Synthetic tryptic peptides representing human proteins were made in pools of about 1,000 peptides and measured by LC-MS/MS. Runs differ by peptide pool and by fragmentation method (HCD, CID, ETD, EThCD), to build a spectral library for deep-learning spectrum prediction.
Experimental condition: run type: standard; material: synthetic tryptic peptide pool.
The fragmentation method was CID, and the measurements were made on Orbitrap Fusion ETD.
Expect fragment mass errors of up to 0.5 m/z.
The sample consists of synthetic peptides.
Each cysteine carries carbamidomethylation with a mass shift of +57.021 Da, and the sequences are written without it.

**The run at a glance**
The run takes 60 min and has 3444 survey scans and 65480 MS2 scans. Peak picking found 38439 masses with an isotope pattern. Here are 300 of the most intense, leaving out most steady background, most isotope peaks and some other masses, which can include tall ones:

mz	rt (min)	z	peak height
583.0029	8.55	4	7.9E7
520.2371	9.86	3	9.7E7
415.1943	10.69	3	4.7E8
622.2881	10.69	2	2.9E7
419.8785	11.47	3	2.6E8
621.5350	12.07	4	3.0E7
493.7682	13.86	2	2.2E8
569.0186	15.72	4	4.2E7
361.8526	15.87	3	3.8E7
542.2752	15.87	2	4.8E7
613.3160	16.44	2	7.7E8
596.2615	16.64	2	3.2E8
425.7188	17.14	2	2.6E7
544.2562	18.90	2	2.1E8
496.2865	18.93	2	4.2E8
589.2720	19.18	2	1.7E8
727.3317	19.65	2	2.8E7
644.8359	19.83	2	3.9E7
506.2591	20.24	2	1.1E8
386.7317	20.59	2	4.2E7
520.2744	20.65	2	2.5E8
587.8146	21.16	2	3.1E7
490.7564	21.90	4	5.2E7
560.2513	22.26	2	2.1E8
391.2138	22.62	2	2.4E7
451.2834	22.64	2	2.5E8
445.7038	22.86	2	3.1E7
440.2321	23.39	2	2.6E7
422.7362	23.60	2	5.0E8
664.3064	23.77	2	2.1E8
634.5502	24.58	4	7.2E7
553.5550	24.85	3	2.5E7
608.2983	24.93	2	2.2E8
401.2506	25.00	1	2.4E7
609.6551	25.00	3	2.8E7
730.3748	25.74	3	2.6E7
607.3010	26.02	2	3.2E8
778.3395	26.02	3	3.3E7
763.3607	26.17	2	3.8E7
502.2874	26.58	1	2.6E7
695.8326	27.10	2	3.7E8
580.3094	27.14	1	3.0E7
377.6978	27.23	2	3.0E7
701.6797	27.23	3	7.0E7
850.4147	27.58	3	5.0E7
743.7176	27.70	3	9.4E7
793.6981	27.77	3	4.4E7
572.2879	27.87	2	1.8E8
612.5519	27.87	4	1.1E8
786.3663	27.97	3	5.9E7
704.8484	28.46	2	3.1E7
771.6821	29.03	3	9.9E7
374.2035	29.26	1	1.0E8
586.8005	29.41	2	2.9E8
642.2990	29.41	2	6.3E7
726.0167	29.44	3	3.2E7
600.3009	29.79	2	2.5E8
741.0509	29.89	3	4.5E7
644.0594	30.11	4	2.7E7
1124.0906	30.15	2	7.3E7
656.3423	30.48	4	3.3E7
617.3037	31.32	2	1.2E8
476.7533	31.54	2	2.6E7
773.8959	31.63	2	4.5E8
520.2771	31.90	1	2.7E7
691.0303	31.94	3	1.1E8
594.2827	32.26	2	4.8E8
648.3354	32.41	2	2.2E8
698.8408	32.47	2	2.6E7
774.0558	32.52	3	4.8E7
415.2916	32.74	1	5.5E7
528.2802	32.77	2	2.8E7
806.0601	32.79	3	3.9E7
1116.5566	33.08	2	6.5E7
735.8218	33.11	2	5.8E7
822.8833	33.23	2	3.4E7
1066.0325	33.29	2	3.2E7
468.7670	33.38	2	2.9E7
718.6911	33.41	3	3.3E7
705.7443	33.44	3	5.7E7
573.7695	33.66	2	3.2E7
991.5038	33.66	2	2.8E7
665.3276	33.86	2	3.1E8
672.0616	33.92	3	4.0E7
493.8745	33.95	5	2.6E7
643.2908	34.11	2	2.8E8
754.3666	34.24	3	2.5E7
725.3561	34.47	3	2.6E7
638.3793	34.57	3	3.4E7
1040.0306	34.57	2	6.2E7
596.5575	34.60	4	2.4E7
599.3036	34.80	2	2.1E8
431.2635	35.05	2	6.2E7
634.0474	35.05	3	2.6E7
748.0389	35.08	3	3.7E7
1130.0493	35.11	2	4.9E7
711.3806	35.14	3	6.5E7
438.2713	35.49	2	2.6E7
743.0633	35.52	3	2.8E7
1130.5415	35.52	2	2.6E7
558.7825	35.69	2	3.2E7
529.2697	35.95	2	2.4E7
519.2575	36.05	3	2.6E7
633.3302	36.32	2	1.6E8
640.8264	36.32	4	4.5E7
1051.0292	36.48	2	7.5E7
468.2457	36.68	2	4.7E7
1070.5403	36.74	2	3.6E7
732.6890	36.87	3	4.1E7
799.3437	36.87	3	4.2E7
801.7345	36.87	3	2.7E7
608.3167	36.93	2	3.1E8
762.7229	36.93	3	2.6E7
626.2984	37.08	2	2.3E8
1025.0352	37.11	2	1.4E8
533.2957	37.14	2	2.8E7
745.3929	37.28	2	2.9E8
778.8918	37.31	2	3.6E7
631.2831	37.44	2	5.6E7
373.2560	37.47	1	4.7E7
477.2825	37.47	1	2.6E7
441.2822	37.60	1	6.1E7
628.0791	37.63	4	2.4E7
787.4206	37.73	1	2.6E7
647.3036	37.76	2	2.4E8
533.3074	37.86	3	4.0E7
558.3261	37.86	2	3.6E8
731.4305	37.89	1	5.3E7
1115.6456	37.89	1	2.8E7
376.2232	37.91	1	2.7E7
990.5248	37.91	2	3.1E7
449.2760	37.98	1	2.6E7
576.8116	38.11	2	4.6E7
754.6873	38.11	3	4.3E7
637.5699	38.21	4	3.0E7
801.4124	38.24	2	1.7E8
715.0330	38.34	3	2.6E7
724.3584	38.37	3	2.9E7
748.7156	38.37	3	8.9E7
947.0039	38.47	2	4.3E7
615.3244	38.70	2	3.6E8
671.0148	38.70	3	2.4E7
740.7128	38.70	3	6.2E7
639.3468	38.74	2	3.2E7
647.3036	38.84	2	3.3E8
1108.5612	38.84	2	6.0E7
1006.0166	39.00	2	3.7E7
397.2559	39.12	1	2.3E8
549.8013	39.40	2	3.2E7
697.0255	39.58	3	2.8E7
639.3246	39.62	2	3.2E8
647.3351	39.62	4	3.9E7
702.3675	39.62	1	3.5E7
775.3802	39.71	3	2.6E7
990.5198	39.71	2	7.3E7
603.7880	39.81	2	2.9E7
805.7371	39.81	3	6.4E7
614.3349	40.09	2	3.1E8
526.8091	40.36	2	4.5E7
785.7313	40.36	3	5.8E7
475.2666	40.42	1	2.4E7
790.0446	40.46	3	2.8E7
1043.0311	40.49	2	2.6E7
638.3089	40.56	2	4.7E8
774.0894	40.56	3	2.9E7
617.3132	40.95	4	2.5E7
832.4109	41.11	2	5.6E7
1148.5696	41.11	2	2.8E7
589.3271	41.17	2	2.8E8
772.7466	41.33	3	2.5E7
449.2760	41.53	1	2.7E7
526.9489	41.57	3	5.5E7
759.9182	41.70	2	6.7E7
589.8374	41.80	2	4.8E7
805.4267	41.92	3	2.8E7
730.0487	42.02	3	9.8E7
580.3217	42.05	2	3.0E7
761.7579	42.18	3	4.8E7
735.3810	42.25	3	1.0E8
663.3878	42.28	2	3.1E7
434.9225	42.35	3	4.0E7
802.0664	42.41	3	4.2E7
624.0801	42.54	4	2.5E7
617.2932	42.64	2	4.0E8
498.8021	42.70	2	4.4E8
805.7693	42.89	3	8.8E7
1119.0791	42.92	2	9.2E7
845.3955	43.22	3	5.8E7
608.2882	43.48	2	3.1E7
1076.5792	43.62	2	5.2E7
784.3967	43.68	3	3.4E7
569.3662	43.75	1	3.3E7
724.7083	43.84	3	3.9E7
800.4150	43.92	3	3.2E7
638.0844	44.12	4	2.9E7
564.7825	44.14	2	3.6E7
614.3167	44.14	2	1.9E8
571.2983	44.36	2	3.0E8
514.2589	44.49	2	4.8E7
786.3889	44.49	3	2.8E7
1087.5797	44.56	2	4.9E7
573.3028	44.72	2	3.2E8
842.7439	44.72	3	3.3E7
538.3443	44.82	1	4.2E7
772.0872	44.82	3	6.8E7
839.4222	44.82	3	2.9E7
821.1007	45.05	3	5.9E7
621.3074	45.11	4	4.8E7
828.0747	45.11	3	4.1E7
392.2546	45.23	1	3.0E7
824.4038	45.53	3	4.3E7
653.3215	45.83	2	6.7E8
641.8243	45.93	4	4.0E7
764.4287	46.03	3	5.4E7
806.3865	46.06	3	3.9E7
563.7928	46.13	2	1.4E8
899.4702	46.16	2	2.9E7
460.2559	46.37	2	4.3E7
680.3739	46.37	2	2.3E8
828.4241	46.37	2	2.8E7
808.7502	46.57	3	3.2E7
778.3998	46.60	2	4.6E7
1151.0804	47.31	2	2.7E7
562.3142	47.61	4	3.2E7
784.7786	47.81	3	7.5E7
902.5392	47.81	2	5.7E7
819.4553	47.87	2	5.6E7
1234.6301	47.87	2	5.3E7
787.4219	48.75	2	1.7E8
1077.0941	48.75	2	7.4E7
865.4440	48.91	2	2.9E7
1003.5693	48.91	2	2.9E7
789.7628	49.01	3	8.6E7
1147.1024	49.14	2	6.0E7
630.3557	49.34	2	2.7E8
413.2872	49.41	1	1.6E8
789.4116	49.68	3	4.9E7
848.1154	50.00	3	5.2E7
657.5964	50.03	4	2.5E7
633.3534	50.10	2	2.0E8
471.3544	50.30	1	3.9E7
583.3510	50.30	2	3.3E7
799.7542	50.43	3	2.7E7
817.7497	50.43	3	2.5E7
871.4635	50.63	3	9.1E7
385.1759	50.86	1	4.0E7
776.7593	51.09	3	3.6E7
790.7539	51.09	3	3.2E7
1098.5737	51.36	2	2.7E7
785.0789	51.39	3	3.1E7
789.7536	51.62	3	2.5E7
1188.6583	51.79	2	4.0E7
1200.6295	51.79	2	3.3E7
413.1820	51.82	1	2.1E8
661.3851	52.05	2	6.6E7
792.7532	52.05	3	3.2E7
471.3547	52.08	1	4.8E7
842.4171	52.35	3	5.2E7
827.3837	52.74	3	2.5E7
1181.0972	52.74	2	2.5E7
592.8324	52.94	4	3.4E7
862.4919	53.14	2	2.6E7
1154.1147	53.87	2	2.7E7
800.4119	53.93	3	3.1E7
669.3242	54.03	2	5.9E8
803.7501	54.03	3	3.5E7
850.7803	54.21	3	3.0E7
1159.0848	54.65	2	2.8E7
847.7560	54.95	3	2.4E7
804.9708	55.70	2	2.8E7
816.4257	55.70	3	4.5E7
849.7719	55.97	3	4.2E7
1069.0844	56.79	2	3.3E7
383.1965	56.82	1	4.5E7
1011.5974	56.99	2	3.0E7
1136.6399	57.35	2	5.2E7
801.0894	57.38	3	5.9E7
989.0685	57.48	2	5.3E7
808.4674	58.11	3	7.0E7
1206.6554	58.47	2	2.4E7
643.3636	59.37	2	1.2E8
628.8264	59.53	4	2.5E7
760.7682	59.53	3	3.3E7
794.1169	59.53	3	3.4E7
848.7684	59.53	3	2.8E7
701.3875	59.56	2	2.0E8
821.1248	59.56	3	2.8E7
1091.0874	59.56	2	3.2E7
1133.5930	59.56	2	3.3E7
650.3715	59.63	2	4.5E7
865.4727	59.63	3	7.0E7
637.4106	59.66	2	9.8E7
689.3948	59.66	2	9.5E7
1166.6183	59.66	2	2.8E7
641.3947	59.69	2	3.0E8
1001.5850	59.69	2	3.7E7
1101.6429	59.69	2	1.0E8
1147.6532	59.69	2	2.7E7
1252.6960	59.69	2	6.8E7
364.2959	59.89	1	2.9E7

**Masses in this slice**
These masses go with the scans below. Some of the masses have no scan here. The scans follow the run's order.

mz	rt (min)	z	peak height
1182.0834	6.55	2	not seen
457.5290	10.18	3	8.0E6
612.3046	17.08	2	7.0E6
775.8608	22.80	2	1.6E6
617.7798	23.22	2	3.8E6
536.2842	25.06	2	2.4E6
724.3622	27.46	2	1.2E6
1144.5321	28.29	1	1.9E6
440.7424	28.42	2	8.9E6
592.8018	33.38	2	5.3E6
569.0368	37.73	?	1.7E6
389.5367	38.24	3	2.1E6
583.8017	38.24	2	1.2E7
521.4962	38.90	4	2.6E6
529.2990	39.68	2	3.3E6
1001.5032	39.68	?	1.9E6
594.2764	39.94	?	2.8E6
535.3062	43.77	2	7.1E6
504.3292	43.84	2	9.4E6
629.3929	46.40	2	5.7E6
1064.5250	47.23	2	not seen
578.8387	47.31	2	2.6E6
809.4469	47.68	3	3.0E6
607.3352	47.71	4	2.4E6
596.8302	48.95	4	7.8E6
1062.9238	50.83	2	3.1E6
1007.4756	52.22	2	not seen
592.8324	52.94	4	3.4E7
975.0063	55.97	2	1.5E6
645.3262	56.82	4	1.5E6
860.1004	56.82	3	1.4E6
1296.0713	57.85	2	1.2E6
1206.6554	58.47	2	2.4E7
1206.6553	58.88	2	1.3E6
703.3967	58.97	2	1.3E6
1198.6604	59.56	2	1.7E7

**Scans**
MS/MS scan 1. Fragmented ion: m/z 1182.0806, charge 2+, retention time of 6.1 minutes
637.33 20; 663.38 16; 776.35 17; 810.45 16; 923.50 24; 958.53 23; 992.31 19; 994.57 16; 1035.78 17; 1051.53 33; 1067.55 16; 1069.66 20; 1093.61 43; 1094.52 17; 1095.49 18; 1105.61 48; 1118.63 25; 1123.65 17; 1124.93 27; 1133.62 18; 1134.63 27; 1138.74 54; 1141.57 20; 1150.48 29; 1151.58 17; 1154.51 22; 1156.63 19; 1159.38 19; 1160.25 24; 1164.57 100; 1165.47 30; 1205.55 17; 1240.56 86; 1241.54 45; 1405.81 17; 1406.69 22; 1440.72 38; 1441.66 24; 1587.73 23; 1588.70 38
Marked peaks: 637.33 y6 | 663.38 b6 | 776.35 b7 | 923.50 b8 | 1093.61 y10 | 1094.52 y10 13C | 1105.61 b10-H2O | 1123.65 b10 | 1240.56 y11 | 1241.54 y11 13C | 1440.72 y13 | 1441.66 y13 13C | 1587.73 y14
Best match: LAYLSDIFSIFNDLNASM[Oxidation]QGK
Match confidence: probable, 90%
Other possibilities: nothing close

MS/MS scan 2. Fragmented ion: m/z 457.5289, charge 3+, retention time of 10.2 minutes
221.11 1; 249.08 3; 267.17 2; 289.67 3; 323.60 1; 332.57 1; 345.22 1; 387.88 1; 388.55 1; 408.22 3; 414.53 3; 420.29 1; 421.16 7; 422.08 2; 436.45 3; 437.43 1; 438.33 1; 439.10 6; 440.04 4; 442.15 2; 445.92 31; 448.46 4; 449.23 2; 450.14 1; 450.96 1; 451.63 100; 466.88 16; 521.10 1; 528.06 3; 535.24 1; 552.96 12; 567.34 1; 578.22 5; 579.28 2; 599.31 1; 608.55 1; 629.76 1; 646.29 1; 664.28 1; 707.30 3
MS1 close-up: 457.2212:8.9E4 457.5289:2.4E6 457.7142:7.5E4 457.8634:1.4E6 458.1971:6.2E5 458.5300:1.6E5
Marked peaks: 249.08 b2-H2O | 289.67 y5^2 | 408.22 y3 | 421.16 b4-H2O | 422.08 b4-H2O 13C | 439.10 b4 | 451.63 parent-H2O^3 | 466.88 y8^2 | 552.96 y10^2 | 578.22 y5 | 579.28 y5 13C | 707.30 y6
Best match: EHGDPQEGLHDH
Match confidence: secure, 99%
Other possibilities: nothing close

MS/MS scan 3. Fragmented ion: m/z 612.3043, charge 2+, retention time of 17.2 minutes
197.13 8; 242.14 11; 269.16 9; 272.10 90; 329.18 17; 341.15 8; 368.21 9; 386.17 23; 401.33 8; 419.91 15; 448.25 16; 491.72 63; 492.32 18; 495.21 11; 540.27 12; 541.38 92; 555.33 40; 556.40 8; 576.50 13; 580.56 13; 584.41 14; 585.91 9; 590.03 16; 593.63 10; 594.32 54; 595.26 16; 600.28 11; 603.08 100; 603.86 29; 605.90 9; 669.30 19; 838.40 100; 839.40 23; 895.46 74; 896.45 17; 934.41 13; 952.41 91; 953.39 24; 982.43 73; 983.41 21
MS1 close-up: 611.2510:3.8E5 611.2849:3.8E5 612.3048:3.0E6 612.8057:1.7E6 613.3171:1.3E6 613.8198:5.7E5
Marked peaks: 242.14 b3 | 272.10 y2 | 329.18 b4 | 368.21 b5-H2O | 386.17 b5 | 401.33 y3 | 419.91 y8^2 | 448.25 y9^2 | 491.72 y10^2 | 541.38 y11^2 | 555.33 y5 | 556.40 y5 13C | 594.32 b7-H2O or y6-H2O | 603.08 parent-H2O^2 | 669.30 b8 | 838.40 y8 | 839.40 y8 13C | 895.46 y9 | 896.45 y9 13C | 934.41 b11-H2O | 952.41 b11 | 953.39 b11 13C | 982.43 y10 | 983.41 y10 13C
Best match: AAVSGPEGPGEPR
Match confidence: secure, 98%
Other possibilities: nothing close

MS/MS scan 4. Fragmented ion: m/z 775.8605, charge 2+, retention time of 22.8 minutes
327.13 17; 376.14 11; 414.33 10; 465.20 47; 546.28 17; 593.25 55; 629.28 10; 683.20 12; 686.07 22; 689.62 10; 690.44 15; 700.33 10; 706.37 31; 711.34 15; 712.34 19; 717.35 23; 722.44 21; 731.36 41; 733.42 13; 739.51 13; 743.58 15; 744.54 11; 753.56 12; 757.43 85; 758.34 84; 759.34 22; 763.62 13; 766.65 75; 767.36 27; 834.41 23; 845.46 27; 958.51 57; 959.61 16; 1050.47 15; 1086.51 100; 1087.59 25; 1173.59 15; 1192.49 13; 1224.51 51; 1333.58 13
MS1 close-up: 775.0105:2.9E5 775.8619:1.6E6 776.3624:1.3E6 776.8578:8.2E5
Marked peaks: 327.13 b3 | 414.33 b4 | 465.20 y4 | 593.25 y5 | 700.33 b7-NH3 | 706.37 y6 | 717.35 b7 | 766.65 parent-H2O^2 | 834.41 y7 | 845.46 b8 | 958.51 b9 | 959.61 b9 13C | 1050.47 y9 | 1086.51 b10 | 1087.59 b10 13C | 1173.59 b11 | 1224.51 y11 | 1333.58 b12
Best match: QVVSSSEQLQSCQA
Match confidence: secure, 99%
Other possibilities: nothing close

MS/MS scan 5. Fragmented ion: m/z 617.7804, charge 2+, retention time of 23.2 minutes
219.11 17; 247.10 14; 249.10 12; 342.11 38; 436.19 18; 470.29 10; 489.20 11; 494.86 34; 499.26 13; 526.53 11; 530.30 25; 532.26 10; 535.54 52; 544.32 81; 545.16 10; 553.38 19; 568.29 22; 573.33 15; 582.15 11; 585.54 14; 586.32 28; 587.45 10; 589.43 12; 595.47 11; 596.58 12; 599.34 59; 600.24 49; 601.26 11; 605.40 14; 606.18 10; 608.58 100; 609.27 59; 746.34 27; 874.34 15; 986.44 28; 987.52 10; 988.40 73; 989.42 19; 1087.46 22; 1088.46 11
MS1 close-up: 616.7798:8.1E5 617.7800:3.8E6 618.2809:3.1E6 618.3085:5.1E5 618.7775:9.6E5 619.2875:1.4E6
Marked peaks: 219.11 a2 | 247.10 b2 | 249.10 y2 | 489.20 b4 | 494.86 y8^2 | 499.26 y4 | 544.32 b9^2 | 568.29 y5-H2O or y9^2 | 586.32 y5 | 587.45 y5 13C | 608.58 parent-H2O^2 | 746.34 y6 | 874.34 y7 | 986.44 b8 | 987.52 b8 13C | 988.40 y8 | 989.42 y8 13C | 1087.46 b9 | 1088.46 b9 13C
Best match: VFNQCSHLTE
Match confidence: secure, 99%
Other possibilities: nothing close

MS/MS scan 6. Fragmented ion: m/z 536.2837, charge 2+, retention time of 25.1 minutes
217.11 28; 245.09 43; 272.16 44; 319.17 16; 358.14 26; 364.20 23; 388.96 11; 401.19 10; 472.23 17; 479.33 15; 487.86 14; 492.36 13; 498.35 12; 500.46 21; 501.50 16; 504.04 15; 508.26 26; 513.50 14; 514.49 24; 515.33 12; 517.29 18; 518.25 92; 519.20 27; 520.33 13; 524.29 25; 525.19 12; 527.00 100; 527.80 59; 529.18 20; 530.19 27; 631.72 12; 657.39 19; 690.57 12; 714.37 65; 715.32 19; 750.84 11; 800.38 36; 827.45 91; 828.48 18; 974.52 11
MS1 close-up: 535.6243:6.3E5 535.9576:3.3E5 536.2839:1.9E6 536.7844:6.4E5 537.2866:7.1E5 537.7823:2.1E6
Marked peaks: 217.11 a2 | 245.09 b2 | 272.16 y2 | 358.14 b3 | 401.19 y3 | 487.86 y8^2 | 527.00 parent-H2O^2 | 529.18 y4 | 657.39 y5 | 714.37 y6 | 715.32 y6 13C | 800.38 b7 | 827.45 y7 | 828.48 y7 13C | 974.52 y8
Best match: PFLGQQEPR
Match confidence: secure, 99%
Other possibilities: nothing close

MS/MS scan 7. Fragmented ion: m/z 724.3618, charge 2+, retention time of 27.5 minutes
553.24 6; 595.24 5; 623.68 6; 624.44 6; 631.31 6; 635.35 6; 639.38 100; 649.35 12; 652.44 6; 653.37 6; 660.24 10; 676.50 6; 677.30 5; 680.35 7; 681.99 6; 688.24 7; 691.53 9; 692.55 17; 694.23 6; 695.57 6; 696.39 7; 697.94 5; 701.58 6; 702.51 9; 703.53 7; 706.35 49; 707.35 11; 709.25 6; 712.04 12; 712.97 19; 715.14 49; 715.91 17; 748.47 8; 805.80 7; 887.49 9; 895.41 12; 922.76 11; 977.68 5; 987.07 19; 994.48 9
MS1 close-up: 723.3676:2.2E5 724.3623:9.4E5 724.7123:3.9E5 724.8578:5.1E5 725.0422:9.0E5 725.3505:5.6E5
Marked peaks: 553.24 b6 | 639.38 y13^2 | 691.53 y7 | 715.14 parent-H2O^2 | 895.41 y9 | 994.48 y10
Best match: GLPGEVGM[Oxidation]TGSIGEK
Match confidence: favoured, 70%
Other possibilities: nothing close

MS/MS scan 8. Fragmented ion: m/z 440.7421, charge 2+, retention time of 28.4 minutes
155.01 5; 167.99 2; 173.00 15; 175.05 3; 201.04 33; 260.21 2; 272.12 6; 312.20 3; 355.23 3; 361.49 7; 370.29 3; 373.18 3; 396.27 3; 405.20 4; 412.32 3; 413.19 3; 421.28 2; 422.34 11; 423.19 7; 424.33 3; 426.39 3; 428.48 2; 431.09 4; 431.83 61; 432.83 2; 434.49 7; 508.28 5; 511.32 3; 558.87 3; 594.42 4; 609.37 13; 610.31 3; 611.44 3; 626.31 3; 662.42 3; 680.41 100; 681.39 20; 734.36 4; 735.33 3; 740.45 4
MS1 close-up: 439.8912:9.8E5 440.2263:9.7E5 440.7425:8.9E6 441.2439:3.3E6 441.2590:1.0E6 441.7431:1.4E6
Marked peaks: 173.00 a2 | 201.04 b2 | 260.21 y2 | 272.12 b3 | 355.23 b4-H2O | 373.18 b4 | 405.20 y7^2 | 431.83 parent-H2O^2 | 508.28 y4 | 609.37 y5 | 610.31 y5 13C | 662.42 y6-H2O | 680.41 y6 | 681.39 y6 13C | 734.36 b7
Best match: AEATFTLK
Match confidence: secure, 99%
Other possibilities: nothing close

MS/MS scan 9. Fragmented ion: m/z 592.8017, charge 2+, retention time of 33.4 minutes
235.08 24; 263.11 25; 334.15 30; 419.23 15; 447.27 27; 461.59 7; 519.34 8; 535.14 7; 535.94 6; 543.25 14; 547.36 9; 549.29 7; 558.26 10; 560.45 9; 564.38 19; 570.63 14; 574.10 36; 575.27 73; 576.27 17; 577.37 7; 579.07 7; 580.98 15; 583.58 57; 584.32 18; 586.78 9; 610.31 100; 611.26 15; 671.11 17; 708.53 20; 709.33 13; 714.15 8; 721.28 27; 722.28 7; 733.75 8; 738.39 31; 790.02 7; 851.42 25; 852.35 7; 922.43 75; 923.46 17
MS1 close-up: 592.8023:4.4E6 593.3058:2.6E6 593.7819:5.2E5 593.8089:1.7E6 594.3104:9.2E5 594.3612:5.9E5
Marked peaks: 235.08 a2 | 263.11 b2 | 334.15 b3 | 419.23 a4 | 447.27 b4 | 461.59 y8^2 | 519.34 b9^2 | 543.25 y9^2 | 558.26 b5-NH3 | 575.27 b5 | 576.27 b5 13C | 583.58 parent-H2O^2 | 610.31 y5 | 611.26 y5 13C | 721.28 y6-NH3 | 722.28 y6-NH3 13C | 738.39 y6 | 851.42 y7 | 852.35 y7 13C | 922.43 y8 | 923.46 y8 13C
Best match: VYALQPLDHE
Match confidence: secure, 99%
Other possibilities: nothing close

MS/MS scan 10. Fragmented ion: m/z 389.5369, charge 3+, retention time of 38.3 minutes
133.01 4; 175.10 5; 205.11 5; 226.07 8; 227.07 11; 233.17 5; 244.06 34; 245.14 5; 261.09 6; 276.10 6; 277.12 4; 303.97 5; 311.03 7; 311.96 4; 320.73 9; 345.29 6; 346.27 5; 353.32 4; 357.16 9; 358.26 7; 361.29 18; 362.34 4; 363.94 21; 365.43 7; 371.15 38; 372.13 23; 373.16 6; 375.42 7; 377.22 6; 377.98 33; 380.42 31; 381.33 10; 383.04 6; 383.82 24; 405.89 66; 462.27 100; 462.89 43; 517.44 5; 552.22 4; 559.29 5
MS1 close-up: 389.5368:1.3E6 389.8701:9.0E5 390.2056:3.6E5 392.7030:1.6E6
Marked peaks: 226.07 b2-H2O | 227.07 b2-NH3 | 244.06 b2 | 320.73 y5^2 | 357.16 b3 | 377.22 y6^2 | 383.82 parent-H2O^3 | 405.89 y7^2 | 462.27 y8^2
Best match: DQLGLSFHLH
Match confidence: secure, 99%
Other possibilities: nothing close

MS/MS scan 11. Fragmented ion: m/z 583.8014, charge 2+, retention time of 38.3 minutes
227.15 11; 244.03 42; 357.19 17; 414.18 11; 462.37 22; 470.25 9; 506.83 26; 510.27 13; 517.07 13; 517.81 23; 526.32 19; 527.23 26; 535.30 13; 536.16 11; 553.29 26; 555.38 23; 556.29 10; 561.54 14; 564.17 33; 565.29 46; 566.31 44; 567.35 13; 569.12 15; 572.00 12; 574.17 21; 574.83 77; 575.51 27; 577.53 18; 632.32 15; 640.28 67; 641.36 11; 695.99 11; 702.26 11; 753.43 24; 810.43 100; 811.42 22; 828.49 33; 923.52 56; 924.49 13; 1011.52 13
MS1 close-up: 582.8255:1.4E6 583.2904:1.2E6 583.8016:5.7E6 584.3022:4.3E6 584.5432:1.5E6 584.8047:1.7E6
Same neutral mass as scan 10, at another charge and at about the same time. The peaks in common include scan 10's b2, b3 and y8^2.
Marked peaks: 227.15 b2-NH3 | 244.03 b2 | 357.19 b3 | 414.18 b4 | 462.37 y8^2 | 510.27 b5-NH3 | 526.32 y9^2 | 527.23 b5 | 535.30 y4-H2O | 553.29 y4 | 574.83 parent-H2O^2 | 640.28 y5 | 641.36 y5 13C | 753.43 y6 | 810.43 y7 | 811.42 y7 13C | 923.52 y8 | 924.49 y8 13C | 1011.52 b9
Best match: DQLGLSFHLH
Match confidence: secure, 99%
Other possibilities: nothing close

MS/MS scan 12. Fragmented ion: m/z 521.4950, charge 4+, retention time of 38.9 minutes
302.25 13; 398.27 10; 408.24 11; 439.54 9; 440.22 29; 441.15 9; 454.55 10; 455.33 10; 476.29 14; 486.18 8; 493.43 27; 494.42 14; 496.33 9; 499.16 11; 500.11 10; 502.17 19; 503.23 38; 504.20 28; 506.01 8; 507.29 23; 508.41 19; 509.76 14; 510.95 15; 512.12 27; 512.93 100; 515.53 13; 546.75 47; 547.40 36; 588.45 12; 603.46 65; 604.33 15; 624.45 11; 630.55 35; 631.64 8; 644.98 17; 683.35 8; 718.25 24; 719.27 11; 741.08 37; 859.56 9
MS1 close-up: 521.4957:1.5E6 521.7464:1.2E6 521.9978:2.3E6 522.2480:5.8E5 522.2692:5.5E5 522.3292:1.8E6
Marked peaks: 302.25 y4^2 | 398.27 b7^2 | 440.22 y3 | 441.15 y3 13C | 496.33 y7^2 | 509.76 y12^3 | 546.75 b10^2 | 588.45 y9^2 | 603.46 b11^2 or y4 | 630.55 y15^3 | 644.98 y10^2 | 683.35 b12^2 | 718.25 y5 | 719.27 y5 13C | 741.08 b13^2
Best match: GHFNTTHLLALCDYFHH
Match confidence: secure, 99%
Other possibilities: nothing close

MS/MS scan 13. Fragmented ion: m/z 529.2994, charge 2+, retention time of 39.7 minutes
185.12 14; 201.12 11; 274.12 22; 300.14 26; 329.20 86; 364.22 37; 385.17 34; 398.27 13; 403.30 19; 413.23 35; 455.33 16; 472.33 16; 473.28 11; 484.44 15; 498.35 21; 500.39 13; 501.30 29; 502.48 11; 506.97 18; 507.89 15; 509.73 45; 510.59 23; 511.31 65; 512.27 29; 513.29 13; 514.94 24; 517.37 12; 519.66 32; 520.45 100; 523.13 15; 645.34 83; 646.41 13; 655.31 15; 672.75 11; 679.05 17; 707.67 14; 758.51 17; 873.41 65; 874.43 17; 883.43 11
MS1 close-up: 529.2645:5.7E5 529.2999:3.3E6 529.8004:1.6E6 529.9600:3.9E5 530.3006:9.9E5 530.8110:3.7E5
Marked peaks: 185.12 b2 | 274.12 y2 | 300.14 b3 | 403.30 y3 | 413.23 b4 | 498.35 a5 | 520.45 parent-H2O^2 | 645.34 y5 | 646.41 y5 13C | 655.31 b6 | 758.51 y6 | 873.41 y7 | 874.43 y7 13C | 883.43 b8
Best match: LADILEEVR
Match confidence: secure, 99%
Other possibilities: nothing close

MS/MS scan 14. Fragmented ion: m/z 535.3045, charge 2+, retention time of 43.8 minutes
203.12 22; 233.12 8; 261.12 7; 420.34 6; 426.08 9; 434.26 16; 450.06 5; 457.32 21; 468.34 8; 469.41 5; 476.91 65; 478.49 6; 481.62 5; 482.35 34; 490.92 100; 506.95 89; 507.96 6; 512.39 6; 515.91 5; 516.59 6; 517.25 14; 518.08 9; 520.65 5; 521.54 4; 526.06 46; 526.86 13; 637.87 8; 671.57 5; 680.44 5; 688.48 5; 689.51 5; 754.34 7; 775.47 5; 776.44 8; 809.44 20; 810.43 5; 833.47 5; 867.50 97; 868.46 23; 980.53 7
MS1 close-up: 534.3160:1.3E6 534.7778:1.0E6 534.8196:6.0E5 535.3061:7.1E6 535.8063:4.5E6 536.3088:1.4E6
Marked peaks: 203.12 y2 | 233.12 a2 | 261.12 b2 | 434.26 b7^2 | 490.92 b8^2 | 526.06 parent-H2O^2 | 680.44 y6 | 754.34 b6 | 809.44 y7 | 810.43 y7 13C | 867.50 b7 | 868.46 b7 13C | 980.53 b8
Best match: FLENHLLLA
Match confidence: favoured, 80%
Other possibilities: PNINMALLLA (outside chance, 20%)

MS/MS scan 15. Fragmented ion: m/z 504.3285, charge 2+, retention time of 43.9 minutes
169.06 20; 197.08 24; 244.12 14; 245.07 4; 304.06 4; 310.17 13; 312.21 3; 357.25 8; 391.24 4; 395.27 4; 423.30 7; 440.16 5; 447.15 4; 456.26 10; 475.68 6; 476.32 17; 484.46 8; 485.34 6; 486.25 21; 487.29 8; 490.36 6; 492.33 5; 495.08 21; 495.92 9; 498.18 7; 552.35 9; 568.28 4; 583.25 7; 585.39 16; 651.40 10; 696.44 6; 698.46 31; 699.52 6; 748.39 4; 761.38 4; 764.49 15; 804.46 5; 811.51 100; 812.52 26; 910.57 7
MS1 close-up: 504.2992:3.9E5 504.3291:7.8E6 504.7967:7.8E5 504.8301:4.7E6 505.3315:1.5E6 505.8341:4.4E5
Marked peaks: 169.06 a2 | 197.08 b2 | 244.12 y2 | 310.17 b3 | 357.25 y3 | 395.27 a4 | 423.30 b4 | 456.26 y4 | 495.08 parent-H2O^2 | 552.35 b5 | 568.28 y5-NH3 | 585.39 y5 | 651.40 b6 | 698.46 y6 | 699.52 y6 13C | 764.49 b7 | 811.51 y7 | 812.52 y7 13C | 910.57 y8
Best match: PVLLEVLPK
Match confidence: secure, 99%
Other possibilities: nothing close

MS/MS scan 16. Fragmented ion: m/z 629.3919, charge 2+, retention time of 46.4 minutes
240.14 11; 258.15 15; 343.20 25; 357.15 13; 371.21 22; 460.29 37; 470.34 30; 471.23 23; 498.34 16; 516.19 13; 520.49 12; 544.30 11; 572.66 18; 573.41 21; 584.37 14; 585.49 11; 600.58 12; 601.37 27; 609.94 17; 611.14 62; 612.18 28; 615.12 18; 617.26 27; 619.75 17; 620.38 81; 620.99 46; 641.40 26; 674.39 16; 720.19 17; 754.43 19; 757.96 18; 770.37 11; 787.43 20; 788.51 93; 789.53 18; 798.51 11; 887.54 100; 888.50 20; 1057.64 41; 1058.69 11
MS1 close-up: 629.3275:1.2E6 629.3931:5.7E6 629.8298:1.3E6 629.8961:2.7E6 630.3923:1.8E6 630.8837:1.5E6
Marked peaks: 240.14 b3-H2O | 258.15 b3 | 343.20 a4 | 371.21 b4 | 460.29 y4 | 470.34 b5 | 573.41 y5 | 584.37 b6 | 620.38 parent-H2O^2 | 674.39 y6 | 788.51 y7 | 789.53 y7 13C | 798.51 b8 | 887.54 y8 | 888.50 y8 13C | 1057.64 y10 | 1058.69 y10 13C
Best match: LSGLVNTISILK
Match confidence: secure, 99%
Other possibilities: nothing close

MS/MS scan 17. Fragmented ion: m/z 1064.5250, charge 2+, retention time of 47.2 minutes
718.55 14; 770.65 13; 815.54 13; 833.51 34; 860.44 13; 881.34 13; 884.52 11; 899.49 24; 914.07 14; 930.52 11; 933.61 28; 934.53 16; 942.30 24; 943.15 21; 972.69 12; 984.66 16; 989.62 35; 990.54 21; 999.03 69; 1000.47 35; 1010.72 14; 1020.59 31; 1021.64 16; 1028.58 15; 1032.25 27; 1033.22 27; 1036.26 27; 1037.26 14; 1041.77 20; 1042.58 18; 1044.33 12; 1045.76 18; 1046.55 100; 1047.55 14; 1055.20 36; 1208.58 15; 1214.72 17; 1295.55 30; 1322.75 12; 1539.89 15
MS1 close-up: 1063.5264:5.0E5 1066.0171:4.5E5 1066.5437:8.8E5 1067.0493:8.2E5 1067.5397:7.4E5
Marked peaks: 718.55 b7 | 815.54 b8-H2O | 833.51 b8 | 914.07 b16^2 | 930.52 b9 | 999.03 b18^2 or y18-H2O^2 | 1045.76 b10 | 1055.20 parent-H2O^2 | 1208.58 b11 | 1295.55 y11 | 1322.75 b12
Best match: LLLLHGADPDYNCTDQGLL
Match confidence: secure, 99%
Other possibilities: nothing close

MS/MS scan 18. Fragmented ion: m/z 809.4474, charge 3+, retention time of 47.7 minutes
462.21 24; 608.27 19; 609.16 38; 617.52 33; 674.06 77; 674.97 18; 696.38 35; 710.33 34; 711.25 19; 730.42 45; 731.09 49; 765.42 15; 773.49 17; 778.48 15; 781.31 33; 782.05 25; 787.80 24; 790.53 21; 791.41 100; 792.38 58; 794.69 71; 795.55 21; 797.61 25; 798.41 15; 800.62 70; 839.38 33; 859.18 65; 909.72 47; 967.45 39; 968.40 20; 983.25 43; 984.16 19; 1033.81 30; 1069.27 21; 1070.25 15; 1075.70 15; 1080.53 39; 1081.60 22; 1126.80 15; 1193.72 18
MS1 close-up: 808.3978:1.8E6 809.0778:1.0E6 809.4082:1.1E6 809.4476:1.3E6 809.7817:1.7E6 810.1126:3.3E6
Marked peaks: 462.21 y4 | 608.27 b11-H2O^2 | 609.16 y5 | 617.52 b11^2 | 674.06 b12^2 | 710.33 y6 | 711.25 y6 13C | 730.42 b13^2 | 790.53 b7-H2O | 794.69 b14^2 | 839.38 y7 | 859.18 b15^2 | 909.72 b16^2 | 967.45 y8 | 968.40 y8 13C | 983.25 b17^2 | 1033.81 b18^2 | 1069.27 b19^2 | 1080.53 y9 | 1081.60 y9 13C | 1126.80 b20^2 | 1193.72 y10
Best match: HPLHLPIPQSLLLQETFTADR
Match confidence: secure, 99%
Other possibilities: nothing close

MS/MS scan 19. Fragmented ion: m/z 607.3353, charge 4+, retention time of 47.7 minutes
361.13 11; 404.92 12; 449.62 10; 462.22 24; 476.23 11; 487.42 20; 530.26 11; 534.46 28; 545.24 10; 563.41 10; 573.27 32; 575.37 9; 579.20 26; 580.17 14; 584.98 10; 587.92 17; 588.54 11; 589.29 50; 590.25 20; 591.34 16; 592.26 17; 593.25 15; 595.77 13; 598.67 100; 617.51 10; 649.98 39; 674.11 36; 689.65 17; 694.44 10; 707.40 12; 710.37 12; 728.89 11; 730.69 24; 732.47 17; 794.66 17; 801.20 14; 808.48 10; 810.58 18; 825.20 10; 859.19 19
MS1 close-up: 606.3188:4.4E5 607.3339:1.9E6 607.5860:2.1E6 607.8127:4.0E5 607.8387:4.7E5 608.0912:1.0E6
Same neutral mass as scan 18, in a different charge state and at about the same time. Recurring here: scan 18's b11^2, b12^2, b13^2, b14^2, b15^2, y4 and y6.
Marked peaks: 361.13 y3 | 404.92 b7^2 | 462.22 y4 | 573.27 b15^3 | 592.26 y5-NH3 | 617.51 b11^2 | 674.11 b12^2 | 710.37 y6 | 730.69 b13^2 | 794.66 b14^2 | 808.48 b7 | 859.19 b15^2
Best match: HPLHLPIPQSLLLQETFTADR
Match confidence: probable, 90%
Other possibilities: nothing close

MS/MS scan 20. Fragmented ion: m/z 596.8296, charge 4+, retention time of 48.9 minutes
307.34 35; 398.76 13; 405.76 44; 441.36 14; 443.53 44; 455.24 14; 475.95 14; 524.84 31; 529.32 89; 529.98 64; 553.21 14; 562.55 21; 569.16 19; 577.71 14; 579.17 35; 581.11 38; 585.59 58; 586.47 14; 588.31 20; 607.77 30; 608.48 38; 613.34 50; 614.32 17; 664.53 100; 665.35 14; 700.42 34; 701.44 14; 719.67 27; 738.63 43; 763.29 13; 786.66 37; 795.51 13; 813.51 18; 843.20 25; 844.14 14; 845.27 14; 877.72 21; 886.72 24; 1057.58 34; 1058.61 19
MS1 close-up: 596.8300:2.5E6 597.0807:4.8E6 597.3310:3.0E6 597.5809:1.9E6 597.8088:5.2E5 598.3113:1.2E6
Marked peaks: 307.34 y5^2 | 398.76 b7^2 | 405.76 b11^3 | 443.53 b12^3 | 455.24 b8^2 | 475.95 b13^3 | 524.84 b14^3 | 529.32 y9^2 | 562.55 b15^3 | 607.77 b11^2 | 613.34 y5 | 614.32 y5 13C | 664.53 b12^2 | 700.42 y6 | 701.44 y6 13C | 719.67 y19^3 | 738.63 y13^2 | 763.29 y20^3 | 786.66 b14^2 | 813.51 y7 | 843.20 b15^2 | 877.72 b16-H2O^2 | 886.72 b16^2 | 1057.58 y9 | 1058.61 y9 13C
Best match: PMALHM[Oxidation]VLPAHLPFLSPEVLR
Match confidence: uncertain, 60%
Other possibilities: PM[Oxidation]ALHMVLPAHLPFLSPEVLR (uncertain, 40%)

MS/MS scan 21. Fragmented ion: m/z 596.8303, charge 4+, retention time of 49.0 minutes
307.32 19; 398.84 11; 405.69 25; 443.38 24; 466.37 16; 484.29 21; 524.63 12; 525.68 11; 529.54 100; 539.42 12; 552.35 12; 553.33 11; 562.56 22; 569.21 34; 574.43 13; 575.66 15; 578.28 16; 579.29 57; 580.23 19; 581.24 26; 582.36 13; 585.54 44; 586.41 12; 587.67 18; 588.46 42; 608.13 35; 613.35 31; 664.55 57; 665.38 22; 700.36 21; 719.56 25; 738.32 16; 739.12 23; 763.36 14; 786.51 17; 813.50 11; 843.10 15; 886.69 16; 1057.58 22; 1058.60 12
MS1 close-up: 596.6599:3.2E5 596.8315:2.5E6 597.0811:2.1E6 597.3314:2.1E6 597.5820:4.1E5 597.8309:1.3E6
Marked peaks: 307.32 y5^2 | 398.84 b7^2 | 405.69 b11^3 | 443.38 b12^3 | 529.54 y9^2 | 539.42 b10^2 | 562.56 b15^3 | 585.54 y10^2 or b16-H2O^3 | 608.13 b11^2 | 613.35 y5 | 664.55 b12^2 | 700.36 y6 | 719.56 y19^3 | 738.32 y13^2 | 763.36 y20^3 | 813.50 y7 | 843.10 b15^2 | 886.69 b16^2 | 1057.58 y9 | 1058.60 y9 13C
Best match: PMALHM[Oxidation]VLPAHLPFLSPEVLR
Match confidence: uncertain, 60%
Other possibilities: PM[Oxidation]ALHMVLPAHLPFLSPEVLR (uncertain, 40%)

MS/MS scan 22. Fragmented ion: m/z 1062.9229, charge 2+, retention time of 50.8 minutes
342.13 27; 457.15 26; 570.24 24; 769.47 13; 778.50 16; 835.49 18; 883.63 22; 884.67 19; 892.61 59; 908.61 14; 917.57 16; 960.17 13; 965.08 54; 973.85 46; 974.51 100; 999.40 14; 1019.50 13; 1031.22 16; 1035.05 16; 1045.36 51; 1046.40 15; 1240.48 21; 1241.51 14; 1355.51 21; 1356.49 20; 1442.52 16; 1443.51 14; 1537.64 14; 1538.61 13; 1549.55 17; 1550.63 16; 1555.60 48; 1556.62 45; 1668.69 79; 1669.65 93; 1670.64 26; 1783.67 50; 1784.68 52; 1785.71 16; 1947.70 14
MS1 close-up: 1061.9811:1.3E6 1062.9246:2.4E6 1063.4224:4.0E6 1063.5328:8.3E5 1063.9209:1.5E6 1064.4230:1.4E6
Marked peaks: 342.13 y2 | 457.15 y3 | 570.24 y4 | 769.47 b13-H2O^2 | 778.50 b13^2 or b7-H2O | 892.61 b15^2 | 965.08 b16-H2O^2 | 973.85 b16^2 | 1045.36 y8 | 1046.40 y8 13C | 1240.48 b10 | 1241.51 b10 13C | 1355.51 b11 | 1356.49 b11 13C | 1442.52 b12 | 1443.51 b12 13C | 1537.64 b13-H2O | 1538.61 b13-H2O 13C | 1549.55 y12 | 1550.63 y12 13C | 1555.60 b13 | 1556.62 b13 13C | 1668.69 b14 | 1669.65 b14 13C | 1783.67 b15 | 1784.68 b15 13C
Best match: DLESMGYHFCDSLLDYC
Match confidence: secure, 99%
Other possibilities: nothing close

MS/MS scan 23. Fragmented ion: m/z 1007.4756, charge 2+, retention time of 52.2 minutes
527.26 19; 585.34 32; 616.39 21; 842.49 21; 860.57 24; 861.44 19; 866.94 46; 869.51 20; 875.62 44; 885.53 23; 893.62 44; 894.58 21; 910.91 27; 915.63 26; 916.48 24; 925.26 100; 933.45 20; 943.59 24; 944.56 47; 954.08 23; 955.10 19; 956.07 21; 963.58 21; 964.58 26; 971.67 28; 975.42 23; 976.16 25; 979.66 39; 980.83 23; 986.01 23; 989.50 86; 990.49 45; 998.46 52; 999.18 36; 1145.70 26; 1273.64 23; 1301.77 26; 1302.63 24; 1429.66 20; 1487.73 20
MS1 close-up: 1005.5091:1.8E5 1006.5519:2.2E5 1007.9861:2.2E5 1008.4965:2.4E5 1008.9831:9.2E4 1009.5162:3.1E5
Marked peaks: 527.26 y4 | 585.34 b5 | 842.49 b7-H2O | 860.57 b7 | 869.51 y7 | 875.62 b15^2 | 893.62 y15^2 | 925.26 b16^2 | 998.46 y8 | 1145.70 b10 | 1273.64 b11 | 1301.77 y11 | 1302.63 y11 13C | 1429.66 y12 | 1487.73 b13
Best match: DIQDLKFGVEQDVDM[Oxidation]VF
Match confidence: secure, 99%
Other possibilities: nothing close

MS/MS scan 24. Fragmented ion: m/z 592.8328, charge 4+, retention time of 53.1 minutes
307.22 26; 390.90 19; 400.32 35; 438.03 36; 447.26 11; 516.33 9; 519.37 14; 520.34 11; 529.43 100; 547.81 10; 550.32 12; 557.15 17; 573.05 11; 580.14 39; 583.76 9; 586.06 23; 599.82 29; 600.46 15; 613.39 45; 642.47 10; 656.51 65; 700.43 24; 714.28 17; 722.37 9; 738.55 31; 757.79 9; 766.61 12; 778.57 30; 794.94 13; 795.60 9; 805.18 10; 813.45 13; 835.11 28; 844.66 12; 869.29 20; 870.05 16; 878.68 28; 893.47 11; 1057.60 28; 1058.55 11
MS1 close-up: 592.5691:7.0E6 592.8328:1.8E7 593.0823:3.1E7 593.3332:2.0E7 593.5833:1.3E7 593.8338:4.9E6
Marked peaks: 307.22 y5^2 | 390.90 b7^2 | 400.32 b11^3 | 438.03 b12^3 | 447.26 b8^2 | 516.33 y4 | 529.43 y9^2 | 550.32 b5 | 557.15 b15^3 | 586.06 y10^2 | 599.82 b11^2 | 613.39 y5 | 656.51 b12^2 | 700.43 y6 | 714.28 y19^3 | 738.55 y13^2 | 778.57 b14^2 | 794.94 y14^2 | 813.45 y7 | 835.11 b15^2 | 844.66 y15^2 | 878.68 b16^2 | 893.47 b8 | 1057.60 y9 | 1058.55 y9 13C
Best match: PMALHMVLPAHLPFLSPEVLR
Match confidence: secure, 99%
Other possibilities: nothing close

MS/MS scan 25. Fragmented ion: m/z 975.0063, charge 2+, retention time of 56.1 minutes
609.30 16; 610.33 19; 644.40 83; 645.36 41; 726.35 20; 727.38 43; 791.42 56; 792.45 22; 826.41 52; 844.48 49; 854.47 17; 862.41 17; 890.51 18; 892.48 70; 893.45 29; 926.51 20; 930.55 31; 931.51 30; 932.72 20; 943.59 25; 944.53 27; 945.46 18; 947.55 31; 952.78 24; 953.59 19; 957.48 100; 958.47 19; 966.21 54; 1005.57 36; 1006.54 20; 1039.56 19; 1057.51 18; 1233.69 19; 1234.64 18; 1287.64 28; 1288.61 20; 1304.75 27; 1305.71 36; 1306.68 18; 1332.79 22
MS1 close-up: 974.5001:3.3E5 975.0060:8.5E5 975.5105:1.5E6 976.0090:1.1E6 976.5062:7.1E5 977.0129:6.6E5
Marked peaks: 644.40 y6 | 791.42 y7 | 792.45 y7 13C | 892.48 y8 | 893.45 y8 13C | 926.51 b10-H2O | 944.53 b10 | 945.46 b10 13C | 966.21 parent-H2O^2 | 1005.57 y9 | 1006.54 y9 13C | 1039.56 b11-H2O | 1057.51 b11 | 1233.69 y11 | 1234.64 y11 13C | 1287.64 b13-H2O | 1288.61 b13-H2O 13C | 1304.75 y12 | 1305.71 b13 | 1306.68 b13 13C
Best match: AGTAACIADLITFPLDTAK
Match confidence: probable, 90%
Other possibilities: nothing close

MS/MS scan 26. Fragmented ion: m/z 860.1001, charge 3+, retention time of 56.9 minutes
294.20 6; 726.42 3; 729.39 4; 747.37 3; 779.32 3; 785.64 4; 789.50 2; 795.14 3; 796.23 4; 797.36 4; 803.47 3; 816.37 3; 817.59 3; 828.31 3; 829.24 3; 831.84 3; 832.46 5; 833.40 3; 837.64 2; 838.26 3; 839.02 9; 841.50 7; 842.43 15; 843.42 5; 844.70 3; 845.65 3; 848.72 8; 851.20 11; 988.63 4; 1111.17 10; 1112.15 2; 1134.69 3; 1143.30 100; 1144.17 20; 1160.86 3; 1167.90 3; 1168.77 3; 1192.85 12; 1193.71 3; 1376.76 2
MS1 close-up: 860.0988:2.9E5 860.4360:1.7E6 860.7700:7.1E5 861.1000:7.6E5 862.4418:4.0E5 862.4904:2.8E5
Marked peaks: 294.20 b3 | 726.42 y6 | 779.32 y7-H2O | 797.36 y7 | 803.47 b8-H2O | 988.63 y17^2 | 1143.30 y20^2 | 1192.85 y21^2
Best match: GHVPVLAFIM[Oxidation]EDLEDVALDHVDK
Match confidence: probable, 90%
Other possibilities: nothing close

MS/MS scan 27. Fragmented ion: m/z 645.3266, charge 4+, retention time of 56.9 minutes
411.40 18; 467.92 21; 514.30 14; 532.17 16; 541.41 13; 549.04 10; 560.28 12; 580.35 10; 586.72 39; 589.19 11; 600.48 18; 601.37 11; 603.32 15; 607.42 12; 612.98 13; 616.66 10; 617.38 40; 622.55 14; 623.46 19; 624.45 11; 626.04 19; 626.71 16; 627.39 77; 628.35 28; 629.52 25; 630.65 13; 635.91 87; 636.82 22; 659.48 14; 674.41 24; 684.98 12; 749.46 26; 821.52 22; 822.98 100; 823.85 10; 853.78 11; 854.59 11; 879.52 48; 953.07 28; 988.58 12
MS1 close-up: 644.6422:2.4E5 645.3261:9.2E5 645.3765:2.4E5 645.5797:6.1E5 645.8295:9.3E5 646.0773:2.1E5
Marked peaks: 411.40 b8^2 | 467.92 b9^2 | 541.41 b10^2 | 586.72 y15^3 | 603.32 b6 | 627.39 y11^2 | 635.91 y16^3 | 659.48 y17^3 | 674.41 b7 | 684.98 y12^2 | 749.46 y13^2 | 821.52 b8 | 822.98 y14^2 | 879.52 y15^2 | 953.07 y16^2 | 988.58 y17^2
Best match: GHVPVLAFIM[Oxidation]EDLEDVALDHVDK
Match confidence: probable, 90%
Other possibilities: nothing close

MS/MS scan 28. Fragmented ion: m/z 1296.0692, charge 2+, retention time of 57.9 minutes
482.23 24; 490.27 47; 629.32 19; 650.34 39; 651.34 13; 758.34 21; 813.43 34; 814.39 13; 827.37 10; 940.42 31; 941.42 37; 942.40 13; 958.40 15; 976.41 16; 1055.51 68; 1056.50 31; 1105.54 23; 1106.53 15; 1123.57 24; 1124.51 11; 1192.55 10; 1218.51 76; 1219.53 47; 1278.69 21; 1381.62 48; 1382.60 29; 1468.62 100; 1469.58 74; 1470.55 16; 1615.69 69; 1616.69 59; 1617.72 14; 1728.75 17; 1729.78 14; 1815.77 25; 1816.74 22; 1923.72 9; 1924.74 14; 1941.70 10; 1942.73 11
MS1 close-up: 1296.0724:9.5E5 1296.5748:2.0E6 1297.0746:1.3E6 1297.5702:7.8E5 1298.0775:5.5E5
Marked peaks: 482.23 b5-H2O | 490.27 y4 | 629.32 b6-H2O | 650.34 y5 | 651.34 y5 13C | 758.34 b7-H2O | 813.43 y6 | 814.39 y6 13C | 941.42 y7 | 942.40 y7 13C | 958.40 b9-H2O | 976.41 b9 | 1055.51 y8 | 1056.50 y8 13C | 1105.54 b10-H2O | 1106.53 b10-H2O 13C | 1123.57 b10 | 1124.51 b10 13C | 1192.55 b11-H2O | 1218.51 y9 | 1219.53 y9 13C | 1381.62 y10 | 1382.60 y10 13C | 1468.62 y11 | 1469.58 y11 13C | 1615.69 y12 | 1616.69 y12 13C | 1728.75 y13 | 1729.78 y13 13C | 1815.77 y14 | 1816.74 y14 13C | 1923.72 b16-H2O | 1924.74 b16-NH3 | 1941.70 b16 | 1942.73 b16 13C
Best match: EPAAMFESLFSYYNQYCPAFR
Match confidence: secure, 99%
Other possibilities: nothing close

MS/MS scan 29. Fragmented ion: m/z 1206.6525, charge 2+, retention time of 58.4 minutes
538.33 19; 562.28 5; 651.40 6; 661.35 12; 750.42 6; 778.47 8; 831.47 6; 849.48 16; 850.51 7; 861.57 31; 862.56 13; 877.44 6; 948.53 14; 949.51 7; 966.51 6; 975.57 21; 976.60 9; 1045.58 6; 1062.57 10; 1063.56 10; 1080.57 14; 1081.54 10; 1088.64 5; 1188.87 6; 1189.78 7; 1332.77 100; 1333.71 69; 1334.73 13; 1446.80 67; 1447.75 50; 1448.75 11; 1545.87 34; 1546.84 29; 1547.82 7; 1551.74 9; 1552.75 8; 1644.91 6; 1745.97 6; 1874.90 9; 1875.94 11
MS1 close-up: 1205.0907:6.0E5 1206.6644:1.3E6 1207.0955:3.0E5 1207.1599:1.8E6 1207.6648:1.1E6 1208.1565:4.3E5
Marked peaks: 538.33 y4 | 651.40 y5 | 750.42 b7-H2O | 849.48 b8-H2O | 850.51 b8-H2O 13C | 861.57 y7 | 862.56 y7 13C | 948.53 b9-H2O | 966.51 b9 | 975.57 y8 | 976.60 y8 13C | 1062.57 b10-H2O | 1080.57 b10 | 1081.54 b10 13C | 1088.64 y9 | 1332.77 y11 | 1333.71 y11 13C | 1446.80 y12 | 1447.75 y12 13C | 1545.87 y13 | 1546.84 y13 13C | 1551.74 b14 | 1552.75 b14 13C | 1644.91 y14 | 1745.97 y15 | 1874.90 b17 | 1875.94 b17 13C
Best match: VASVFYTVVNPM[Oxidation]LNPLIYSLR
Match confidence: secure, 99%
Other possibilities: nothing close

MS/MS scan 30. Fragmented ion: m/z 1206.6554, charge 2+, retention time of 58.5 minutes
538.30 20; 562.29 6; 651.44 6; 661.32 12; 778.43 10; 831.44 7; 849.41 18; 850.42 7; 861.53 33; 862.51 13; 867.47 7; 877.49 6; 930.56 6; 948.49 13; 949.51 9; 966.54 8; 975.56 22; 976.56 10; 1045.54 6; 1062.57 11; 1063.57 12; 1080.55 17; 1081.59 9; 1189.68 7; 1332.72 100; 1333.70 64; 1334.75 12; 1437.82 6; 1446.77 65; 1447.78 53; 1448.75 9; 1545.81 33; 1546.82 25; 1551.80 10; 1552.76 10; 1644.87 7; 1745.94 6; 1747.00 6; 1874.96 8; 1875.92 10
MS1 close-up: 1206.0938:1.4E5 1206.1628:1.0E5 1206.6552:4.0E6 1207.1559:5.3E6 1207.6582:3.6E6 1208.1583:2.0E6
Same precursor as scan 29 and at about the same time. Shared peaks include scan 29's y5, y7, y8, y11, y12, y13, y14 and y15.
Marked peaks: 538.30 y4 | 651.44 y5 | 849.41 b8-H2O | 861.53 y7 | 862.51 y7 13C | 867.47 b8 | 948.49 b9-H2O | 949.51 b9-H2O 13C | 966.54 b9 | 975.56 y8 | 976.56 y8 13C | 1062.57 b10-H2O | 1063.57 b10-NH3 | 1080.55 b10 | 1081.59 b10 13C | 1332.72 y11 | 1333.70 y11 13C | 1437.82 b13 | 1446.77 y12 | 1447.78 y12 13C | 1545.81 y13 | 1546.82 y13 13C | 1551.80 b14 | 1552.76 b14 13C | 1644.87 y14 | 1745.94 y15 | 1747.00 y15 13C | 1874.96 b17 | 1875.92 b17 13C
Best match: VASVFYTVVNPM[Oxidation]LNPLIYSLR
Match confidence: probable, 90%
Other possibilities: nothing close

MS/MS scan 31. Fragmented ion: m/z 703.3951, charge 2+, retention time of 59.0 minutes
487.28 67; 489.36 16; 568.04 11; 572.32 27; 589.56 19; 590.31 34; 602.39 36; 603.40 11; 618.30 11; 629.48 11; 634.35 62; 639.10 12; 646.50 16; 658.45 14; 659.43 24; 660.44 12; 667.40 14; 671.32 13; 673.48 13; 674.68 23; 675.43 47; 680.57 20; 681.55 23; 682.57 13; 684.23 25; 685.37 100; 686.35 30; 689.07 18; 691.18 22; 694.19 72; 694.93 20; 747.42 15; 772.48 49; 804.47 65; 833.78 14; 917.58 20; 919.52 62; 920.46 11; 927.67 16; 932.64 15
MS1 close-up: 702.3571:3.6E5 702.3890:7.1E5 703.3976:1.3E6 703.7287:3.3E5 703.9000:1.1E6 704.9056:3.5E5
Marked peaks: 487.28 y4 | 489.36 b4 | 602.39 b5 | 603.40 b5 13C | 634.35 y5 | 659.43 b6 | 660.44 b6 13C | 694.19 parent-H2O^2 | 747.42 y6 | 772.48 b7 | 804.47 y7 | 917.58 y8 | 919.52 b8 | 920.46 b8 13C
Best match: DFILLGLFPQSR
Match confidence: secure, 99%
Other possibilities: nothing close

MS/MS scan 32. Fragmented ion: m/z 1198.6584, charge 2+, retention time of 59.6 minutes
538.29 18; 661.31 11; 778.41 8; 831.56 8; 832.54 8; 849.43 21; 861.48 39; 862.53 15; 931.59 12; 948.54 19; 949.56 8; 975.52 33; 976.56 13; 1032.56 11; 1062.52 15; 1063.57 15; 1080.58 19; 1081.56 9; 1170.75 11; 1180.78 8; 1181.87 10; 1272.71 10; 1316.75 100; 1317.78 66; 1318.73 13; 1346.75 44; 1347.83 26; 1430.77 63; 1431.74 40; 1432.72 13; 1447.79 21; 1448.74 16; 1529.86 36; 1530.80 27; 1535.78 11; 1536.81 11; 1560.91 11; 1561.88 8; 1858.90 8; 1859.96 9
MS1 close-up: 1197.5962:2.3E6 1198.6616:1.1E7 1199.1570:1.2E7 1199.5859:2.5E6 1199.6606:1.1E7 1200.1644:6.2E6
Relative to scan 29, the neutral mass is about 15.99 Da lighter. The peaks in common include that scan's b10, y4, y7 and y8. Moved by the same mass: that scan's b14 to 1535.78, b17 to 1858.90, y11 to 1316.75, y12 to 1430.77, y13 to 1529.86.
Marked peaks: 538.29 y4 | 849.43 b8-H2O | 861.48 y7 | 862.53 y7 13C | 948.54 b9-H2O | 949.56 b9-H2O 13C | 975.52 y8 | 976.56 y8 13C | 1062.52 b10-H2O | 1080.58 b10 | 1081.56 b10 13C | 1316.75 y11 | 1317.78 y11 13C | 1430.77 y12 | 1431.74 y12 13C | 1529.86 y13 | 1530.80 y13 13C | 1535.78 b14 | 1536.81 b14 13C | 1858.90 b17 | 1859.96 b17 13C
Best match: VASVFYTVVNPMLNPLIYSLR
Match confidence: probable, 90%
Other possibilities: nothing close

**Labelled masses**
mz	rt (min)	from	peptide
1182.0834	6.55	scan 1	LAYLSDIFSIFNDLNASM[Oxidation]QGK
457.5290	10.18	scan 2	EHGDPQEGLHDH
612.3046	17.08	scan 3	AAVSGPEGPGEPR
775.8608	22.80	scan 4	QVVSSSEQLQSCQA
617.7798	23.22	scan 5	VFNQCSHLTE
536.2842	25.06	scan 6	PFLGQQEPR
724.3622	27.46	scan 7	GLPGEVGM[Oxidation]TGSIGEK (uncertain)
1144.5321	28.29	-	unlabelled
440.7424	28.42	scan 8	AEATFTLK
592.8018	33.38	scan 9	VYALQPLDHE
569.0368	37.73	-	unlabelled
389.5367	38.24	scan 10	DQLGLSFHLH
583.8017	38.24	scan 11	DQLGLSFHLH
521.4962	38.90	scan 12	GHFNTTHLLALCDYFHH
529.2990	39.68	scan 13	LADILEEVR
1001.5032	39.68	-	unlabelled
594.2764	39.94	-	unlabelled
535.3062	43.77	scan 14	FLENHLLLA (uncertain)
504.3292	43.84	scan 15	PVLLEVLPK
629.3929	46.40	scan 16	LSGLVNTISILK
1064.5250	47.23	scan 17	LLLLHGADPDYNCTDQGLL
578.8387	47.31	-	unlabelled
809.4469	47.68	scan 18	HPLHLPIPQSLLLQETFTADR
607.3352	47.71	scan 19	HPLHLPIPQSLLLQETFTADR
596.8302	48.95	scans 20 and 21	PMALHM[Oxidation]VLPAHLPFLSPEVLR (site uncertain)
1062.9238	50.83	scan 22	DLESMGYHFCDSLLDYC
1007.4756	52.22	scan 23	DIQDLKFGVEQDVDM[Oxidation]VF
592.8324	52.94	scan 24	PMALHMVLPAHLPFLSPEVLR
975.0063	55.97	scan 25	AGTAACIADLITFPLDTAK
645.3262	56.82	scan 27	GHVPVLAFIM[Oxidation]EDLEDVALDHVDK
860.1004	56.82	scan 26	GHVPVLAFIM[Oxidation]EDLEDVALDHVDK
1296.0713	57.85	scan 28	EPAAMFESLFSYYNQYCPAFR
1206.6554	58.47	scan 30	VASVFYTVVNPM[Oxidation]LNPLIYSLR
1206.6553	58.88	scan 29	VASVFYTVVNPM[Oxidation]LNPLIYSLR
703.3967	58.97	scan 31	DFILLGLFPQSR
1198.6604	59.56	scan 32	VASVFYTVVNPMLNPLIYSLR